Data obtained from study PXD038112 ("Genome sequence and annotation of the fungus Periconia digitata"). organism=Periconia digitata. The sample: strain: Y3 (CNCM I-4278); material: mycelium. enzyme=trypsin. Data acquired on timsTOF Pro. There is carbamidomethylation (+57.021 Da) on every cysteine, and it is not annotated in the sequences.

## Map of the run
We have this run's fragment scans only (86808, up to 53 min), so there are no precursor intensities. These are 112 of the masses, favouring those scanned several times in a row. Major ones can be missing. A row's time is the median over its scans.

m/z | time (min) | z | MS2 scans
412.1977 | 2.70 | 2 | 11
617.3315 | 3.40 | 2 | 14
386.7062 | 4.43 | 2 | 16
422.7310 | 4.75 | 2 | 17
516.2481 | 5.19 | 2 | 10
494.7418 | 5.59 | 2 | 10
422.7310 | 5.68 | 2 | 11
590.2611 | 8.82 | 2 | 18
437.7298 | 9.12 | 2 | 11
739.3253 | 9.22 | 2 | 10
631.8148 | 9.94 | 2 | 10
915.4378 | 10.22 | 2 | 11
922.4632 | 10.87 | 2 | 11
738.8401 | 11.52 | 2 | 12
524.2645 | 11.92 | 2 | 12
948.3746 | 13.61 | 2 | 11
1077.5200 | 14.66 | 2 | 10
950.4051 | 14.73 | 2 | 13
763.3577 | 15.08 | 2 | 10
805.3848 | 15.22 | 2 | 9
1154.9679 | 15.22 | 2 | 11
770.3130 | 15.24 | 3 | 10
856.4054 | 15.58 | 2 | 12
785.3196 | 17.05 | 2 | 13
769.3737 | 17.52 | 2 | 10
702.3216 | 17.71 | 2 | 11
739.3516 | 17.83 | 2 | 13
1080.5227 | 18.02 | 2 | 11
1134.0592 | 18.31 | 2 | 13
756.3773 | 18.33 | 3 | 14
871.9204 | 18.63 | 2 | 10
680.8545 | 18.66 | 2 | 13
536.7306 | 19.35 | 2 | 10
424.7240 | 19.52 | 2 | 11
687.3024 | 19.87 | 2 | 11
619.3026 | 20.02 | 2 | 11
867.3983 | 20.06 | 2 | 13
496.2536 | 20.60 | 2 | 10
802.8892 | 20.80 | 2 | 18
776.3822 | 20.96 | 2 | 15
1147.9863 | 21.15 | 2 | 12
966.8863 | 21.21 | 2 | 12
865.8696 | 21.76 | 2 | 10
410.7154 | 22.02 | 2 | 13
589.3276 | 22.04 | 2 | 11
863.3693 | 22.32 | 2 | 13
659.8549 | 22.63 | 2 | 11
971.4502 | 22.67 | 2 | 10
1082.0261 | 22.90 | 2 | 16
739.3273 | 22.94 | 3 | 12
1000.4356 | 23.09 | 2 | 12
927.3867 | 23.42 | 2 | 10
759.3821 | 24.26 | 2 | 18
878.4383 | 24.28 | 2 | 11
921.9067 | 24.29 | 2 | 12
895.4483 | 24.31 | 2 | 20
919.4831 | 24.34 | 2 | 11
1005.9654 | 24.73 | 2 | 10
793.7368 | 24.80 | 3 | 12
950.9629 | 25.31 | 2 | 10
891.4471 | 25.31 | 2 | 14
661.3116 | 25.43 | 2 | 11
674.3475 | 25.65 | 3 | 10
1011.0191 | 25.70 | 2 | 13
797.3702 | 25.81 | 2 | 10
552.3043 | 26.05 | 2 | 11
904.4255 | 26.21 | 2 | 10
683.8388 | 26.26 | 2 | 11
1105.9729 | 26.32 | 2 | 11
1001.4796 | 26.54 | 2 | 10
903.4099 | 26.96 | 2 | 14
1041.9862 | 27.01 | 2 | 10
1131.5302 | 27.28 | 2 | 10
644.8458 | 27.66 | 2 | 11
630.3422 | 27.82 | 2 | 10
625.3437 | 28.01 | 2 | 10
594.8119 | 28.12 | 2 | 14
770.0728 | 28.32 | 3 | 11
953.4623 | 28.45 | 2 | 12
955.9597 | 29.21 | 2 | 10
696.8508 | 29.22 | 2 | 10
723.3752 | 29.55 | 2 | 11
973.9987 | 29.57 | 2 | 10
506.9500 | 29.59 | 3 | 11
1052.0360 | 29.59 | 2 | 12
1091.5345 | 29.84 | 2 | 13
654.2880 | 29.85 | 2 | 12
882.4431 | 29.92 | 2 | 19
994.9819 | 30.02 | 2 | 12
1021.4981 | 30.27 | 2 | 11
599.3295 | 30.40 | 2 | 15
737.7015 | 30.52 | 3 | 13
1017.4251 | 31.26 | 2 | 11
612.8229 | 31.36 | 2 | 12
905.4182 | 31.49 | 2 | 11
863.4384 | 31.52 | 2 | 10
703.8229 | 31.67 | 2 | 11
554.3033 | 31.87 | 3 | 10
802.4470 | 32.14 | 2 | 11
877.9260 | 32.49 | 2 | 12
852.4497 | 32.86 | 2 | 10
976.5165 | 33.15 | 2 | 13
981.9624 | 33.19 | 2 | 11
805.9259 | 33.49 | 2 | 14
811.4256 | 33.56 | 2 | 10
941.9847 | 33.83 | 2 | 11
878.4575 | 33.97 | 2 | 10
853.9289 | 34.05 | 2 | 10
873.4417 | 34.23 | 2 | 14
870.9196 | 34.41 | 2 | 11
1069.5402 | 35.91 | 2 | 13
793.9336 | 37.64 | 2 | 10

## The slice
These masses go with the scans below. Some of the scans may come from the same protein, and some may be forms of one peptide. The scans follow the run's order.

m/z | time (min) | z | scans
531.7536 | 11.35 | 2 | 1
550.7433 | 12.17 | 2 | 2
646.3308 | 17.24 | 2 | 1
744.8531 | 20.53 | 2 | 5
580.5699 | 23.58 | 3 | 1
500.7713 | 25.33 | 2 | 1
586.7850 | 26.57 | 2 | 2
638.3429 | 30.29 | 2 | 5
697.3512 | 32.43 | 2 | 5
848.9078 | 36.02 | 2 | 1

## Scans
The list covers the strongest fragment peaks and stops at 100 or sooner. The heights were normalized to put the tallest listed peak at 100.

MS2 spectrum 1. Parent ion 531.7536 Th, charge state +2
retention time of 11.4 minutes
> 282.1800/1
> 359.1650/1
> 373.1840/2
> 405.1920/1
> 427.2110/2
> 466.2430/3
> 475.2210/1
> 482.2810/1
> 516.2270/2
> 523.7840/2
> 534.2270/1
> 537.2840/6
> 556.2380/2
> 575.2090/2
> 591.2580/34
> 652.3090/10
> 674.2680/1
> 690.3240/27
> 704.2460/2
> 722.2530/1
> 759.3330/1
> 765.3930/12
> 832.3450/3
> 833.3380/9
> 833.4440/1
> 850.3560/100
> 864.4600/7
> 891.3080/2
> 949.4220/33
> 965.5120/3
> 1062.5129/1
Top hit: IVCVGEEEK
Reliability: near certain, 99%
Next best: none found
From: Glutathione reductase (PDIGIT_LOCUS11830, A0A9W4UPE5)
Assigned peaks:
b3 373.1840
y3 405.1920
y8(2+) 475.2210
y4-H2O 516.2270
y5 591.2580
y6 690.3240
y7-H2O 832.3450
y7-NH3 833.3380
y7 850.3560
y8 949.4220

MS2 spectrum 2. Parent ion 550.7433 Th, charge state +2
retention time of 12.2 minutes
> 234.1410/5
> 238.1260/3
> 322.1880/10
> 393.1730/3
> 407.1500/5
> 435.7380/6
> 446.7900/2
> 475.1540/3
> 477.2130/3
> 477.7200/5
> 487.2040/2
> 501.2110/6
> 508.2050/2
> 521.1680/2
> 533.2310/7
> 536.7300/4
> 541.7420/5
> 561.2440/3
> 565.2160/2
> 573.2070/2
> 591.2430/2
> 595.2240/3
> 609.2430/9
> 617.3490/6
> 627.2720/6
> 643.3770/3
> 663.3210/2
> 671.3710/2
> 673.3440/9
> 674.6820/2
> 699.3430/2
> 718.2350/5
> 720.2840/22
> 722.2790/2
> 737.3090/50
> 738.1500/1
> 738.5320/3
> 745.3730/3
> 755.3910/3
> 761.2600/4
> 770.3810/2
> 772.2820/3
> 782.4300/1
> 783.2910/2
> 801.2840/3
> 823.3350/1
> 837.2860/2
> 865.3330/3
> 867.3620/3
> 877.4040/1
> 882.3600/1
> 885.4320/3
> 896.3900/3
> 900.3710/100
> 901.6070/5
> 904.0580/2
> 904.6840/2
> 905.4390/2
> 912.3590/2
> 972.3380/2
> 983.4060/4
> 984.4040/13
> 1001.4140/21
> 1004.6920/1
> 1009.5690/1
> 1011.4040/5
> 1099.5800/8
Top hit: VTYQDMESK
Reliability: near certain, 98%
Next best: none found
From: Glutathione reductase (PDIGIT_LOCUS11830, A0A9W4UPE5)
Assigned peaks:
y2 234.1410
int(TYQ) 393.1730
int(YQD) 407.1500
y8(2+) 501.2110
prec-H2O(2+) 541.7420
y5-H2O 591.2430
y5 609.2430
y6-NH3 720.2840
y6 737.3090
b7 867.3620
y7-H2O 882.3600
y7 900.3710
y8-H2O 983.4060
y8-NH3 984.4040
y8 1001.4140

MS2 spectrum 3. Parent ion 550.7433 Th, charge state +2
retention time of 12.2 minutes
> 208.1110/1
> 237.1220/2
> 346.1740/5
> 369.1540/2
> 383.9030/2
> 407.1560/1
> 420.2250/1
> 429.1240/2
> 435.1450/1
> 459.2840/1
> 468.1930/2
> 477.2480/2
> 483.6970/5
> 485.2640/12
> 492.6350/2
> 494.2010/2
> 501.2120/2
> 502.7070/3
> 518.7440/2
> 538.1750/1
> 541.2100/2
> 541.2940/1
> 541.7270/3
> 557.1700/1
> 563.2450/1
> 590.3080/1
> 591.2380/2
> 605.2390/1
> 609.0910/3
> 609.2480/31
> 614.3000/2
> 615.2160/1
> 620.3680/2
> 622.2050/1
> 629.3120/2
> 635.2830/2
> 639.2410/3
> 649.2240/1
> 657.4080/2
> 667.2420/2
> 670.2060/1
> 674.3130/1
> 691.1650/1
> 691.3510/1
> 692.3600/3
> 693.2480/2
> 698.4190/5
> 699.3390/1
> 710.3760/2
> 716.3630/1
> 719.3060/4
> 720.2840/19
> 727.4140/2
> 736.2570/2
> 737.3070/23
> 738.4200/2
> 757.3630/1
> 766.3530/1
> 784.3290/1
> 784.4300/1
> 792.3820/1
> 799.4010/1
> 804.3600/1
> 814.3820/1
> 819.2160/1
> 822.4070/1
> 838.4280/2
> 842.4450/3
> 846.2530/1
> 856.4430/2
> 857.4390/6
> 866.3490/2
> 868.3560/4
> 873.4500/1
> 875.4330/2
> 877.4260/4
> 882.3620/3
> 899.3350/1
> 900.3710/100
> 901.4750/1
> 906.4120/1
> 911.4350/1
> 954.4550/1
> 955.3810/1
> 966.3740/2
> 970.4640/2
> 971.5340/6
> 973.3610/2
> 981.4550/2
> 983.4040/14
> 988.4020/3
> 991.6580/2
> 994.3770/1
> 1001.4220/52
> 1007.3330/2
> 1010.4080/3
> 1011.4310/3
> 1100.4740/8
The same precursor as scan 2 and at about the same time. The peaks in common include scan 2's y5, y6, y7, y8 and y8(2+).
Top hit: VTYQDMESK
Reliability: very likely, 95%
Next best: none found
From: Glutathione reductase (PDIGIT_LOCUS11830, A0A9W4UPE5)
Assigned peaks:
b3-H2O 346.1740
y6(2+) 369.1540
int(YQD) 407.1560
y8(2+) 501.2120
y5-H2O 591.2380
y5 609.2480
y6-H2O 719.3060
y6-NH3 720.2840
y6 737.3070
y7-H2O 882.3620
y7 900.3710
y8-H2O 983.4040
y8 1001.4220

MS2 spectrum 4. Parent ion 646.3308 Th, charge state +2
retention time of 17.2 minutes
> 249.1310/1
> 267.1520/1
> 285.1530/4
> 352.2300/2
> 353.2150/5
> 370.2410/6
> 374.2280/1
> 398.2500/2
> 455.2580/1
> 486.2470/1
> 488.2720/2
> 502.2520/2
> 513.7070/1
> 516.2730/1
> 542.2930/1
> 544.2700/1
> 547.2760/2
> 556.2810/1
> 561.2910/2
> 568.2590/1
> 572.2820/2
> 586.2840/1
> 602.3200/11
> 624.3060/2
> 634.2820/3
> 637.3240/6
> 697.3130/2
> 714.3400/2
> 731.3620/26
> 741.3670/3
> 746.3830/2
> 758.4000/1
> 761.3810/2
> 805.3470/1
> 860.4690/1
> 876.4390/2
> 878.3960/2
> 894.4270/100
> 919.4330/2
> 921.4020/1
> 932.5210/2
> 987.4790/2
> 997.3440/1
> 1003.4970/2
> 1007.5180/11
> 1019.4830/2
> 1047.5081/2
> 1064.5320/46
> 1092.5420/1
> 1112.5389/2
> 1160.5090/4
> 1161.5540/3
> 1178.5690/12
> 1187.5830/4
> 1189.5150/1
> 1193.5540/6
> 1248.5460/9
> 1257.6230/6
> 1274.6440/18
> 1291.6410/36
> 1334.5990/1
Top hit: LNGIYENNLNK
Reliability: near certain, 99%
Next best: none found
From: Glutathione reductase (PDIGIT_LOCUS11830, A0A9W4UPE5)
Assigned peaks:
b3 285.1530
b5-NH3 544.2700
y5 602.3200
prec-H2O(2+) 637.3240
y6-NH3 714.3400
y6 731.3620
y7 894.4270
y9-NH3 1047.5081
y9 1064.5320
y10-NH3 1161.5540
y10 1178.5690

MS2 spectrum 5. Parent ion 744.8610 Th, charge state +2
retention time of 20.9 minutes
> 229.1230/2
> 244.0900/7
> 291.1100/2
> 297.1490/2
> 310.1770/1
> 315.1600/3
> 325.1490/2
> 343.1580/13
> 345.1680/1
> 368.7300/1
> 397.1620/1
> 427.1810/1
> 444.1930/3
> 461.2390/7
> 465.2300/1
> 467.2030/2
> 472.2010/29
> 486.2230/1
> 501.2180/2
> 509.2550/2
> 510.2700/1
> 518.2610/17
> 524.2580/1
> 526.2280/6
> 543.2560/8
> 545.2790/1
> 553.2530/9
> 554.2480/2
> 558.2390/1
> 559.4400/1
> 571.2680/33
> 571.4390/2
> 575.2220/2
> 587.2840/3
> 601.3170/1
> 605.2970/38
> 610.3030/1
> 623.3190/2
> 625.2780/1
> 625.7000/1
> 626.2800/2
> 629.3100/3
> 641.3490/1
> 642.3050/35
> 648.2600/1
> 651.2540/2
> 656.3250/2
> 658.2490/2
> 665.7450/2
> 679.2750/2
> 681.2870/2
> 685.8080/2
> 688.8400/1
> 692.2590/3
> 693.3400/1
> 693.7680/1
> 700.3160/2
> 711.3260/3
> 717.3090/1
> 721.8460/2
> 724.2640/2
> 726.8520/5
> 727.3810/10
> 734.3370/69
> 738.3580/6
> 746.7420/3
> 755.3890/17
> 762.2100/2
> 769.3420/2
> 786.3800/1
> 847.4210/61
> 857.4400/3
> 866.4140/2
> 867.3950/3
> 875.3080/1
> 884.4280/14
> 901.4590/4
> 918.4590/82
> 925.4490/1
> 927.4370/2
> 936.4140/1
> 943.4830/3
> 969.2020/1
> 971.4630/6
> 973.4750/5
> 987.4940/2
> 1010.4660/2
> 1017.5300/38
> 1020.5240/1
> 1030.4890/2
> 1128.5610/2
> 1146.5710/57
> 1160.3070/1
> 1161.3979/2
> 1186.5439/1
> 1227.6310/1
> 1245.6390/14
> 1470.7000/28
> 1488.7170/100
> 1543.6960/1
Top hit: NEVEVALESGGTQR
Reliability: near certain, 99%
Next best: none found
From: Glutathione reductase (PDIGIT_LOCUS11830, A0A9W4UPE5)
Assigned peaks:
b2 244.0900
a3 315.1600
b3-H2O 325.1490
b3 343.1580
y4 461.2390
b4 472.2010
y5 518.2610
b5-H2O 553.2530
b5-NH3 554.2480
b5 571.2680
y6-H2O 587.2840
y6 605.2970
y12(2+) 623.3190
b6-NH3 625.2780
b6 642.3050
y7-NH3 717.3090
y7 734.3370
b7-NH3 738.3580
b7 755.3890
y8 847.4210
b8-H2O 866.4140
b8-NH3 867.3950
b8 884.4280
y9 918.4590
b9 971.4630
b10-H2O 1010.4660
y10 1017.5300
y11-H2O 1128.5610
y11 1146.5710
b12 1186.5439
y12-H2O 1227.6310
y12 1245.6390
prec 1488.7170

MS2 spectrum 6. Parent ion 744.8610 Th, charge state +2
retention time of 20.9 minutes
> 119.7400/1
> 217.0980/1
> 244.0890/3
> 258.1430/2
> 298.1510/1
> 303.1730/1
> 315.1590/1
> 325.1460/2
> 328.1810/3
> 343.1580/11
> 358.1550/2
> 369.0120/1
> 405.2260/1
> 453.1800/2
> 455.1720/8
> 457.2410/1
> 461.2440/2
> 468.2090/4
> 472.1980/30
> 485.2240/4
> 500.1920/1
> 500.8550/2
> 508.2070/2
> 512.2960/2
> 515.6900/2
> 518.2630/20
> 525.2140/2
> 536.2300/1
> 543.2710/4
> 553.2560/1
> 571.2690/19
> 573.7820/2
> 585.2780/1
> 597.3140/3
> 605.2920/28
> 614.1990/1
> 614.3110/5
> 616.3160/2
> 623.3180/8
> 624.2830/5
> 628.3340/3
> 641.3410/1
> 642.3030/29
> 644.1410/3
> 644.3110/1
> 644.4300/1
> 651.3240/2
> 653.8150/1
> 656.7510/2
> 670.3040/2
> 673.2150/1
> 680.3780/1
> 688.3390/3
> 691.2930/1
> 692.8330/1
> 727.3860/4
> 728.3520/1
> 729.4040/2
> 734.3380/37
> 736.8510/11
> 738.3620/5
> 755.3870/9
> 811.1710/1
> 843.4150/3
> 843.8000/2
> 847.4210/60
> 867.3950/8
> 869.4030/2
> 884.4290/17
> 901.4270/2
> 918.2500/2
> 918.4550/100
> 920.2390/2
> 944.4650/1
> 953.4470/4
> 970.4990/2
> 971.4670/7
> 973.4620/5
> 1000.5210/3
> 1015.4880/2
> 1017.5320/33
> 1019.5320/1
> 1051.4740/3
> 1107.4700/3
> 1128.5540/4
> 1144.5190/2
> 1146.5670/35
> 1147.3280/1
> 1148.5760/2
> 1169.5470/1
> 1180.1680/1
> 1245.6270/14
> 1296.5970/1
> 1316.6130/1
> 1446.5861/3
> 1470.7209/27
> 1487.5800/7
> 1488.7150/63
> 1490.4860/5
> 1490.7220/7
The same precursor as scan 5 and at about the same time. Shared peaks include that scan's y6, y7, y8, y9, y10, y11, y12 and y12(2+).
Top hit: NEVEVALESGGTQR
Reliability: near certain, 99%
Next best: none found
From: Glutathione reductase (PDIGIT_LOCUS11830, A0A9W4UPE5)
Assigned peaks:
b2 244.0890
y2 303.1730
a3 315.1590
b3-H2O 325.1460
int(VEV) 328.1810
b3 343.1580
int(EVE) 358.1550
b4-NH3 455.1720
y4 461.2440
b4 472.1980
y5 518.2630
a5 543.2710
b5-H2O 553.2560
b5 571.2690
y11(2+) 573.7820
y6 605.2920
y12-H2O(2+) 614.3110
y12(2+) 623.3180
b6-H2O 624.2830
b6 642.3030
y7 734.3380
b7-NH3 738.3620
b7 755.3870
y8 847.4210
b8-NH3 867.3950
b8 884.4290
y9-NH3 901.4270
y9 918.4550
b9-H2O 953.4470
b9 971.4670
y10 1017.5320
y11-H2O 1128.5540
y11 1146.5670
y12 1245.6270
b13-H2O 1296.5970
prec 1488.7150

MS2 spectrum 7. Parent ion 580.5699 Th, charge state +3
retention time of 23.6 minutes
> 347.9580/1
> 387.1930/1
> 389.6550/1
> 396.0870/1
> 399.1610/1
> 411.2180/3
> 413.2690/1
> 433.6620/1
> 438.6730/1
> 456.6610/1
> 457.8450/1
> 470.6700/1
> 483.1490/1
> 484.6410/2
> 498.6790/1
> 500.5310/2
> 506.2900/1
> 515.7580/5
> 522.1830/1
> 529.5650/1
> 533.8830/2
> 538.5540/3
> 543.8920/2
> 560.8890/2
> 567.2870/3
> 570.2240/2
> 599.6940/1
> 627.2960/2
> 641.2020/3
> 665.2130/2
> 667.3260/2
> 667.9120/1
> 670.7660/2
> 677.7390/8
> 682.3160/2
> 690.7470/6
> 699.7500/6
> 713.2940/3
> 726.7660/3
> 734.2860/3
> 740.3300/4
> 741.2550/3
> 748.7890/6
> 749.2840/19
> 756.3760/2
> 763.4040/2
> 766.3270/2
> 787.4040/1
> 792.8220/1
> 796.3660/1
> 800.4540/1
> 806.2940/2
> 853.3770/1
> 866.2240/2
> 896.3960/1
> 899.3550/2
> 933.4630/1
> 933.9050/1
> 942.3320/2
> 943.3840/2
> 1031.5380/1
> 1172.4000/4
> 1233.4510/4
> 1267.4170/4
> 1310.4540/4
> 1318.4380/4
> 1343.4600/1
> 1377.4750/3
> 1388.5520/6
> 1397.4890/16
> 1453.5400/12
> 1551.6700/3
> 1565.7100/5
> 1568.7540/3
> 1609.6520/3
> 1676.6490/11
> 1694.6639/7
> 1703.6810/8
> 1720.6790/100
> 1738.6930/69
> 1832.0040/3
Top hit: no peptide assigned

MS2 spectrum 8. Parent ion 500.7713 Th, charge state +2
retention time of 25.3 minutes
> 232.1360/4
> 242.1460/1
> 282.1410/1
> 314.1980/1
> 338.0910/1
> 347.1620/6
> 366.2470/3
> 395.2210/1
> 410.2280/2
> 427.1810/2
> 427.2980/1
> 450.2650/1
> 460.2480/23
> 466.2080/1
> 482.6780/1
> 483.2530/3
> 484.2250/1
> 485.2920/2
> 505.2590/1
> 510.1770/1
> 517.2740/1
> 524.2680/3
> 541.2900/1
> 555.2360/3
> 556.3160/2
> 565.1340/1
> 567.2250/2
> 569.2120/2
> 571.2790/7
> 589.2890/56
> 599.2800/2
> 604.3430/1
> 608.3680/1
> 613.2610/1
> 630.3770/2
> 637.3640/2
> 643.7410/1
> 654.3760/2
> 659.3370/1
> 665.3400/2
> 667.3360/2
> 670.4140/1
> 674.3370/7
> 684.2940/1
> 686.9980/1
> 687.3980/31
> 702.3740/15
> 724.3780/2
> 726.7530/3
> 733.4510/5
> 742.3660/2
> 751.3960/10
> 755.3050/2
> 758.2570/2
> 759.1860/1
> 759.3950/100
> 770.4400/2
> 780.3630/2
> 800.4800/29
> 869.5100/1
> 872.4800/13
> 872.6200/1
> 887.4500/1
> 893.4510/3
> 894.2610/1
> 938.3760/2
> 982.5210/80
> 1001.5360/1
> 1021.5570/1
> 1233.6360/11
Top hit: QLGLELDGR
Reliability: near certain, 99%
Next best: none found
From: Glutathione reductase (PDIGIT_LOCUS11830, A0A9W4UPE5)
Assigned peaks:
y2 232.1360
b2 242.1460
b3-NH3 282.1410
y3 347.1620
b4-NH3 395.2210
y4 460.2480
b5-NH3 524.2680
b5 541.2900
y5-H2O 571.2790
y5 589.2890
b6-NH3 637.3640
b6 654.3760
y6 702.3740
y7-NH3 742.3660
b7-H2O 751.3960
y7 759.3950
y8 872.4800

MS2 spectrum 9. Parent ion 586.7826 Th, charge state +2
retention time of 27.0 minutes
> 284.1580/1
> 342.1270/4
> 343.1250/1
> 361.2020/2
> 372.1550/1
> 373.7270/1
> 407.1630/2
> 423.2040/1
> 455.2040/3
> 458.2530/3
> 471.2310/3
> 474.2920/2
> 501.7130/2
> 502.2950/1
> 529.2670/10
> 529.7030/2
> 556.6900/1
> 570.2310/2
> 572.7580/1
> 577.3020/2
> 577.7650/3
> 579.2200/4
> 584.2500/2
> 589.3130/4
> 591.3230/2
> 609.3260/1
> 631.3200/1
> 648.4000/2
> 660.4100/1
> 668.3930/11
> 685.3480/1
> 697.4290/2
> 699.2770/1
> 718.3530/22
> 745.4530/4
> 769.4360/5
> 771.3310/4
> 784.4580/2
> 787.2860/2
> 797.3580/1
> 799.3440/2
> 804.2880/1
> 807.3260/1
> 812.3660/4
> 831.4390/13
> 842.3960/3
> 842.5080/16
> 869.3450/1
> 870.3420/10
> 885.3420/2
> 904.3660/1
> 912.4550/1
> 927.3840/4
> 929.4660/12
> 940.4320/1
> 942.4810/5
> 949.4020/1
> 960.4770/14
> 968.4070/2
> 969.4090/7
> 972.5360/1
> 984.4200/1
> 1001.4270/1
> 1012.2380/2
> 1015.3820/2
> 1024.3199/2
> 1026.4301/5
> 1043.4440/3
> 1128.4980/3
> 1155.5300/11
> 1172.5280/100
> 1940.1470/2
Top hit: DPEIEDLDVK
Reliability: near certain, 99%
Next best: none found
From: Glutathione reductase (PDIGIT_LOCUS11830, A0A9W4UPE5)
Assigned peaks:
b3 342.1270
y3 361.2020
b4 455.2040
y4 474.2920
y9(2+) 529.2670
b5 584.2500
y5 589.3130
b6 699.2770
y6 718.3530
b7 812.3660
y7 831.4390
b8 927.3840
y8 960.4770

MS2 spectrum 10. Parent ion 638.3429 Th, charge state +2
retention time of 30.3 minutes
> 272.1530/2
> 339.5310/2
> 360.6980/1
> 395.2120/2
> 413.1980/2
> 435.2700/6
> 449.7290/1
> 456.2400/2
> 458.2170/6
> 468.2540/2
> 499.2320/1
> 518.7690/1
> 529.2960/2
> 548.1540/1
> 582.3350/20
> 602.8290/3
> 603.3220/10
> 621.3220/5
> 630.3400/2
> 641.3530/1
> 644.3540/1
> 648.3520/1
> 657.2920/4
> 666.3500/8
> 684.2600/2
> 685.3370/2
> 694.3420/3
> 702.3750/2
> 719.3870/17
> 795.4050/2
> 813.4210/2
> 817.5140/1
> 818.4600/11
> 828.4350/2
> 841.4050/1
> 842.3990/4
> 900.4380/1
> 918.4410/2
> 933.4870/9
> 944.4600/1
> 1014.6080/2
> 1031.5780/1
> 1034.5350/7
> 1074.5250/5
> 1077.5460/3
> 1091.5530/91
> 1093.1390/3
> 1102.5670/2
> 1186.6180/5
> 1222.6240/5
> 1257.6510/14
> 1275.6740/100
Top hit: ALGTDVHFFIR
Reliability: near certain, 99%
Next best: none found
From: Glutathione reductase (PDIGIT_LOCUS11830, A0A9W4UPE5)
Assigned peaks:
y3 435.2700
b5 458.2170
y4 582.3350
y10(2+) 602.8290
a7 666.3500
b7 694.3420
y5-NH3 702.3750
y5 719.3870
a8 813.4210
y6 818.4600
b8 841.4050
y7 933.4870
y8 1034.5350
y9-NH3 1074.5250
y9 1091.5530
y10-H2O 1186.6180
prec 1275.6740

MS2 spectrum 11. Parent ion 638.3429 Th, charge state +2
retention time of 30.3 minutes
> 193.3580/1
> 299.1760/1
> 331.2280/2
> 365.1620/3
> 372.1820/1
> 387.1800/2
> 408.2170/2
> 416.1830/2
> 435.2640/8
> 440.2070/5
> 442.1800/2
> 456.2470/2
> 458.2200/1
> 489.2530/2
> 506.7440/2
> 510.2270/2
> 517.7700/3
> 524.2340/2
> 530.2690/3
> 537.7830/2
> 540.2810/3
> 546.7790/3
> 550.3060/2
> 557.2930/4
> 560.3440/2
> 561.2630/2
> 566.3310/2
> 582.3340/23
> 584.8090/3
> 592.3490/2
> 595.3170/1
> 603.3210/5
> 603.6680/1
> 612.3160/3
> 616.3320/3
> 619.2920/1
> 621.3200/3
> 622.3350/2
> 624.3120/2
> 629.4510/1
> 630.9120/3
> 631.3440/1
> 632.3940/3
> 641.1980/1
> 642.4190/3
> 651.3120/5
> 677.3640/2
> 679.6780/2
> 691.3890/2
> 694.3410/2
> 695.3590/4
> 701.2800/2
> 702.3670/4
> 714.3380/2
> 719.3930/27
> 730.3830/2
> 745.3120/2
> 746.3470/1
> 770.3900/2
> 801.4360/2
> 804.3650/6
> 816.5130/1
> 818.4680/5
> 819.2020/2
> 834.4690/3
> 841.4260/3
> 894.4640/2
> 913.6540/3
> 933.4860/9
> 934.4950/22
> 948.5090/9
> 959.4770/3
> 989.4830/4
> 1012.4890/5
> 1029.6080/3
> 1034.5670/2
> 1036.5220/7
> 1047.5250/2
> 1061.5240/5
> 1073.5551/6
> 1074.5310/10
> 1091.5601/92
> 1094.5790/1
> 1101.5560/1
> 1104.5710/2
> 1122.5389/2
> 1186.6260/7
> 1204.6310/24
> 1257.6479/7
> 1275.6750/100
Same precursor as scan 10 and at about the same time. Recurring here: scan 10's b5, b7, y3, y4, y5, y6, y7 and y9.
Top hit: ALGTDVHFFIR
Reliability: near certain, 99%
Next best: none found
From: Glutathione reductase (PDIGIT_LOCUS11830, A0A9W4UPE5)
Assigned peaks:
y3 435.2640
b5-H2O 440.2070
b5 458.2200
y8(2+) 517.7700
b6 557.2930
y4 582.3340
b7 694.3410
y5-NH3 702.3670
y5 719.3930
y6-NH3 801.4360
y6 818.4680
b8 841.4260
y7 933.4860
y9-H2O 1073.5551
y9-NH3 1074.5310
y9 1091.5601
b10 1101.5560
y10-H2O 1186.6260
y10 1204.6310
prec 1275.6750

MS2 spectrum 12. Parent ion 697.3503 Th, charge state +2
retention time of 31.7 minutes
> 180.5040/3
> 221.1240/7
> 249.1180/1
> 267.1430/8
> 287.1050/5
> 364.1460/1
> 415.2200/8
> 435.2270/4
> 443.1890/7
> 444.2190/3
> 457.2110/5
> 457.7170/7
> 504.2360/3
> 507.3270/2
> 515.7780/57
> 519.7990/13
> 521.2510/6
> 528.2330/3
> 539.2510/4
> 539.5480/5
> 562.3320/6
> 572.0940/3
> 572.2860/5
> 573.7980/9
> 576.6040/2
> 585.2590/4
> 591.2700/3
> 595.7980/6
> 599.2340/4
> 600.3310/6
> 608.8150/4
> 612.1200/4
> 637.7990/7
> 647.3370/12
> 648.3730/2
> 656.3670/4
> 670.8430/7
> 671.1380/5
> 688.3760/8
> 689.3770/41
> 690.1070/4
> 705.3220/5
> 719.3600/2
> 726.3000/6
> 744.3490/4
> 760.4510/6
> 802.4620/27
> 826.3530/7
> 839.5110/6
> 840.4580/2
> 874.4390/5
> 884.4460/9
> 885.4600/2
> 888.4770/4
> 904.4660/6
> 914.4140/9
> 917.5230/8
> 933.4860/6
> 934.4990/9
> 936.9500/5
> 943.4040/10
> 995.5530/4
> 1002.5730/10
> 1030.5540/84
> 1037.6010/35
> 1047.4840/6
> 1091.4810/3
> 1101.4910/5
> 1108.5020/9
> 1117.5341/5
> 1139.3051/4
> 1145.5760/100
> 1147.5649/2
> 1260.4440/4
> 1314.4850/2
Top hit: TFDPMIQDVVTK
Reliability: very likely, 90%
Next best: none found
From: Glutathione reductase (PDIGIT_LOCUS11830, A0A9W4UPE5)
Assigned peaks:
a2 221.1240
b2 249.1180
b3 364.1460
b4-H2O 443.1890
int(DPMI) 457.2110
y9(2+) 515.7780
y6 689.3770
b6 705.3220
y7 802.4620
y9 1030.5540
b9 1047.4840
y10 1145.5760

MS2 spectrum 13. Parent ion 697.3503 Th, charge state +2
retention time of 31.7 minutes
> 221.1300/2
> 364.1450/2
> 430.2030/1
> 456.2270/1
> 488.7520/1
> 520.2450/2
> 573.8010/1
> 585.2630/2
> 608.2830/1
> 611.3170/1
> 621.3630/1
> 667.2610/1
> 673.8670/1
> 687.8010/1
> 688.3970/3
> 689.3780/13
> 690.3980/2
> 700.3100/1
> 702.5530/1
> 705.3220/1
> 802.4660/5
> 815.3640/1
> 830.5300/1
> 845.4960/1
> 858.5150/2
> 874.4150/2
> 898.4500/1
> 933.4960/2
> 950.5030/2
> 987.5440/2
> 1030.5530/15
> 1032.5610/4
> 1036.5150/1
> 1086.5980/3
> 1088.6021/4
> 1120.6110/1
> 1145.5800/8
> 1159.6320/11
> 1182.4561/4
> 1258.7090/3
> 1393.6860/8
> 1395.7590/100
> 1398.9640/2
The same precursor as scan 12 and at about the same time. Shared peaks include scan 12's b3, b6, y6, y7, y9 and y10.
Top hit: TFDPMIQDVVTK
Reliability: very likely, 90%
Next best: none found
From: Glutathione reductase (PDIGIT_LOCUS11830, A0A9W4UPE5)
Assigned peaks:
a2 221.1300
b3 364.1450
int(PMIQD) 585.2630
y6 689.3780
b6 705.3220
y7 802.4660
b7-H2O 815.3640
y8 933.4960
y9 1030.5530
y10 1145.5800
prec 1393.6860

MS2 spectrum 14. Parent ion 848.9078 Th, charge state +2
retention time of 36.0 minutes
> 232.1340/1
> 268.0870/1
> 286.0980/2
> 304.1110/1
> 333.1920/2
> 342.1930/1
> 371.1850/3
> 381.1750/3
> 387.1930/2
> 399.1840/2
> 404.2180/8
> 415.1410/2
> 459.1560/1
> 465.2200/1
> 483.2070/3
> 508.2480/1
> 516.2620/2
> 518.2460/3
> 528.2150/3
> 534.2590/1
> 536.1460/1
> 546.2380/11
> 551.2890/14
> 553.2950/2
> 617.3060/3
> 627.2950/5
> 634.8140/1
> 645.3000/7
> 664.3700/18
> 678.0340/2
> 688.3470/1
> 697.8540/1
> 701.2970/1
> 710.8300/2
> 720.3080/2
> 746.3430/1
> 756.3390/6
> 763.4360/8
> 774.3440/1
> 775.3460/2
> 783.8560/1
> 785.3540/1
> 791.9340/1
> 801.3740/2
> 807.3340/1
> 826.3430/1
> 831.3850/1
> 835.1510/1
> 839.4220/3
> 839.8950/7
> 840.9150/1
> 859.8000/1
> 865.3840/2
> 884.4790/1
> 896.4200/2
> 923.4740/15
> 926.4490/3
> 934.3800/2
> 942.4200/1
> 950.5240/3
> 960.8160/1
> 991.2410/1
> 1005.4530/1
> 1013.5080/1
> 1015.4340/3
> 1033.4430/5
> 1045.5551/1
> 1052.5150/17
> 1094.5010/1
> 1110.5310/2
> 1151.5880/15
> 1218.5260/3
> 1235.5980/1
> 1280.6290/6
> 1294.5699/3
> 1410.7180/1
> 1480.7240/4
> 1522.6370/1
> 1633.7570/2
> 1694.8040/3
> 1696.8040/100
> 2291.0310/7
Top hit: ESSLEVECVLFATGR
Reliability: near certain, 99%
Next best: none found
From: Glutathione reductase (PDIGIT_LOCUS11830, A0A9W4UPE5)
Assigned peaks:
y2 232.1340
b3-H2O 286.0980
b3 304.1110
y3 333.1920
y4-NH3 387.1930
b4-H2O 399.1840
y4 404.2180
y9-NH3(2+) 518.2460
y5-NH3 534.2590
b5 546.2380
y5 551.2890
a6 617.3060
b6-H2O 627.2950
b6 645.3000
y6 664.3700
y12-H2O(2+) 688.3470
b7-H2O 756.3390
y7 763.4360
b7 774.3440
prec-H2O(2+) 839.8950
y8 923.4740
b8 934.3800
a9 1005.4530
b9-H2O 1015.4340
b9 1033.4430
y9 1052.5150
y10 1151.5880
y11 1280.6290
y13 1480.7240
prec 1696.8040

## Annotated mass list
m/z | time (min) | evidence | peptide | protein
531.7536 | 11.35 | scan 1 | IVCVGEEEK | Glutathione reductase (A0A9W4UPE5)
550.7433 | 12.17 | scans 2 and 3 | VTYQDMESK | Glutathione reductase (A0A9W4UPE5)
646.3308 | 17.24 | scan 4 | LNGIYENNLNK | Glutathione reductase (A0A9W4UPE5)
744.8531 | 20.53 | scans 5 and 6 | NEVEVALESGGTQR | Glutathione reductase (A0A9W4UPE5)
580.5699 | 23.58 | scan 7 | unlabelled | -
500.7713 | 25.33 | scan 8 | QLGLELDGR | Glutathione reductase (A0A9W4UPE5)
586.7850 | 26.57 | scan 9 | DPEIEDLDVK | Glutathione reductase (A0A9W4UPE5)
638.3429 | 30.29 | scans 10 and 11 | ALGTDVHFFIR | Glutathione reductase (A0A9W4UPE5)
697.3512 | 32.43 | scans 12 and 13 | TFDPMIQDVVTK | Glutathione reductase (A0A9W4UPE5)
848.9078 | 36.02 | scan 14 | ESSLEVECVLFATGR | Glutathione reductase (A0A9W4UPE5)

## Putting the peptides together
- Scans 1, 2, 3, 4, 5, 6, 8, 9, 10, 11, 12, 13 and 14: 9 peptides of Glutathione reductase (PDIGIT_LOCUS11830, A0A9W4UPE5). These scans cover residues 161-171, 187-200, 259-269, 276-287, 315-323, 325-358 and 471-479 of its 528 residues.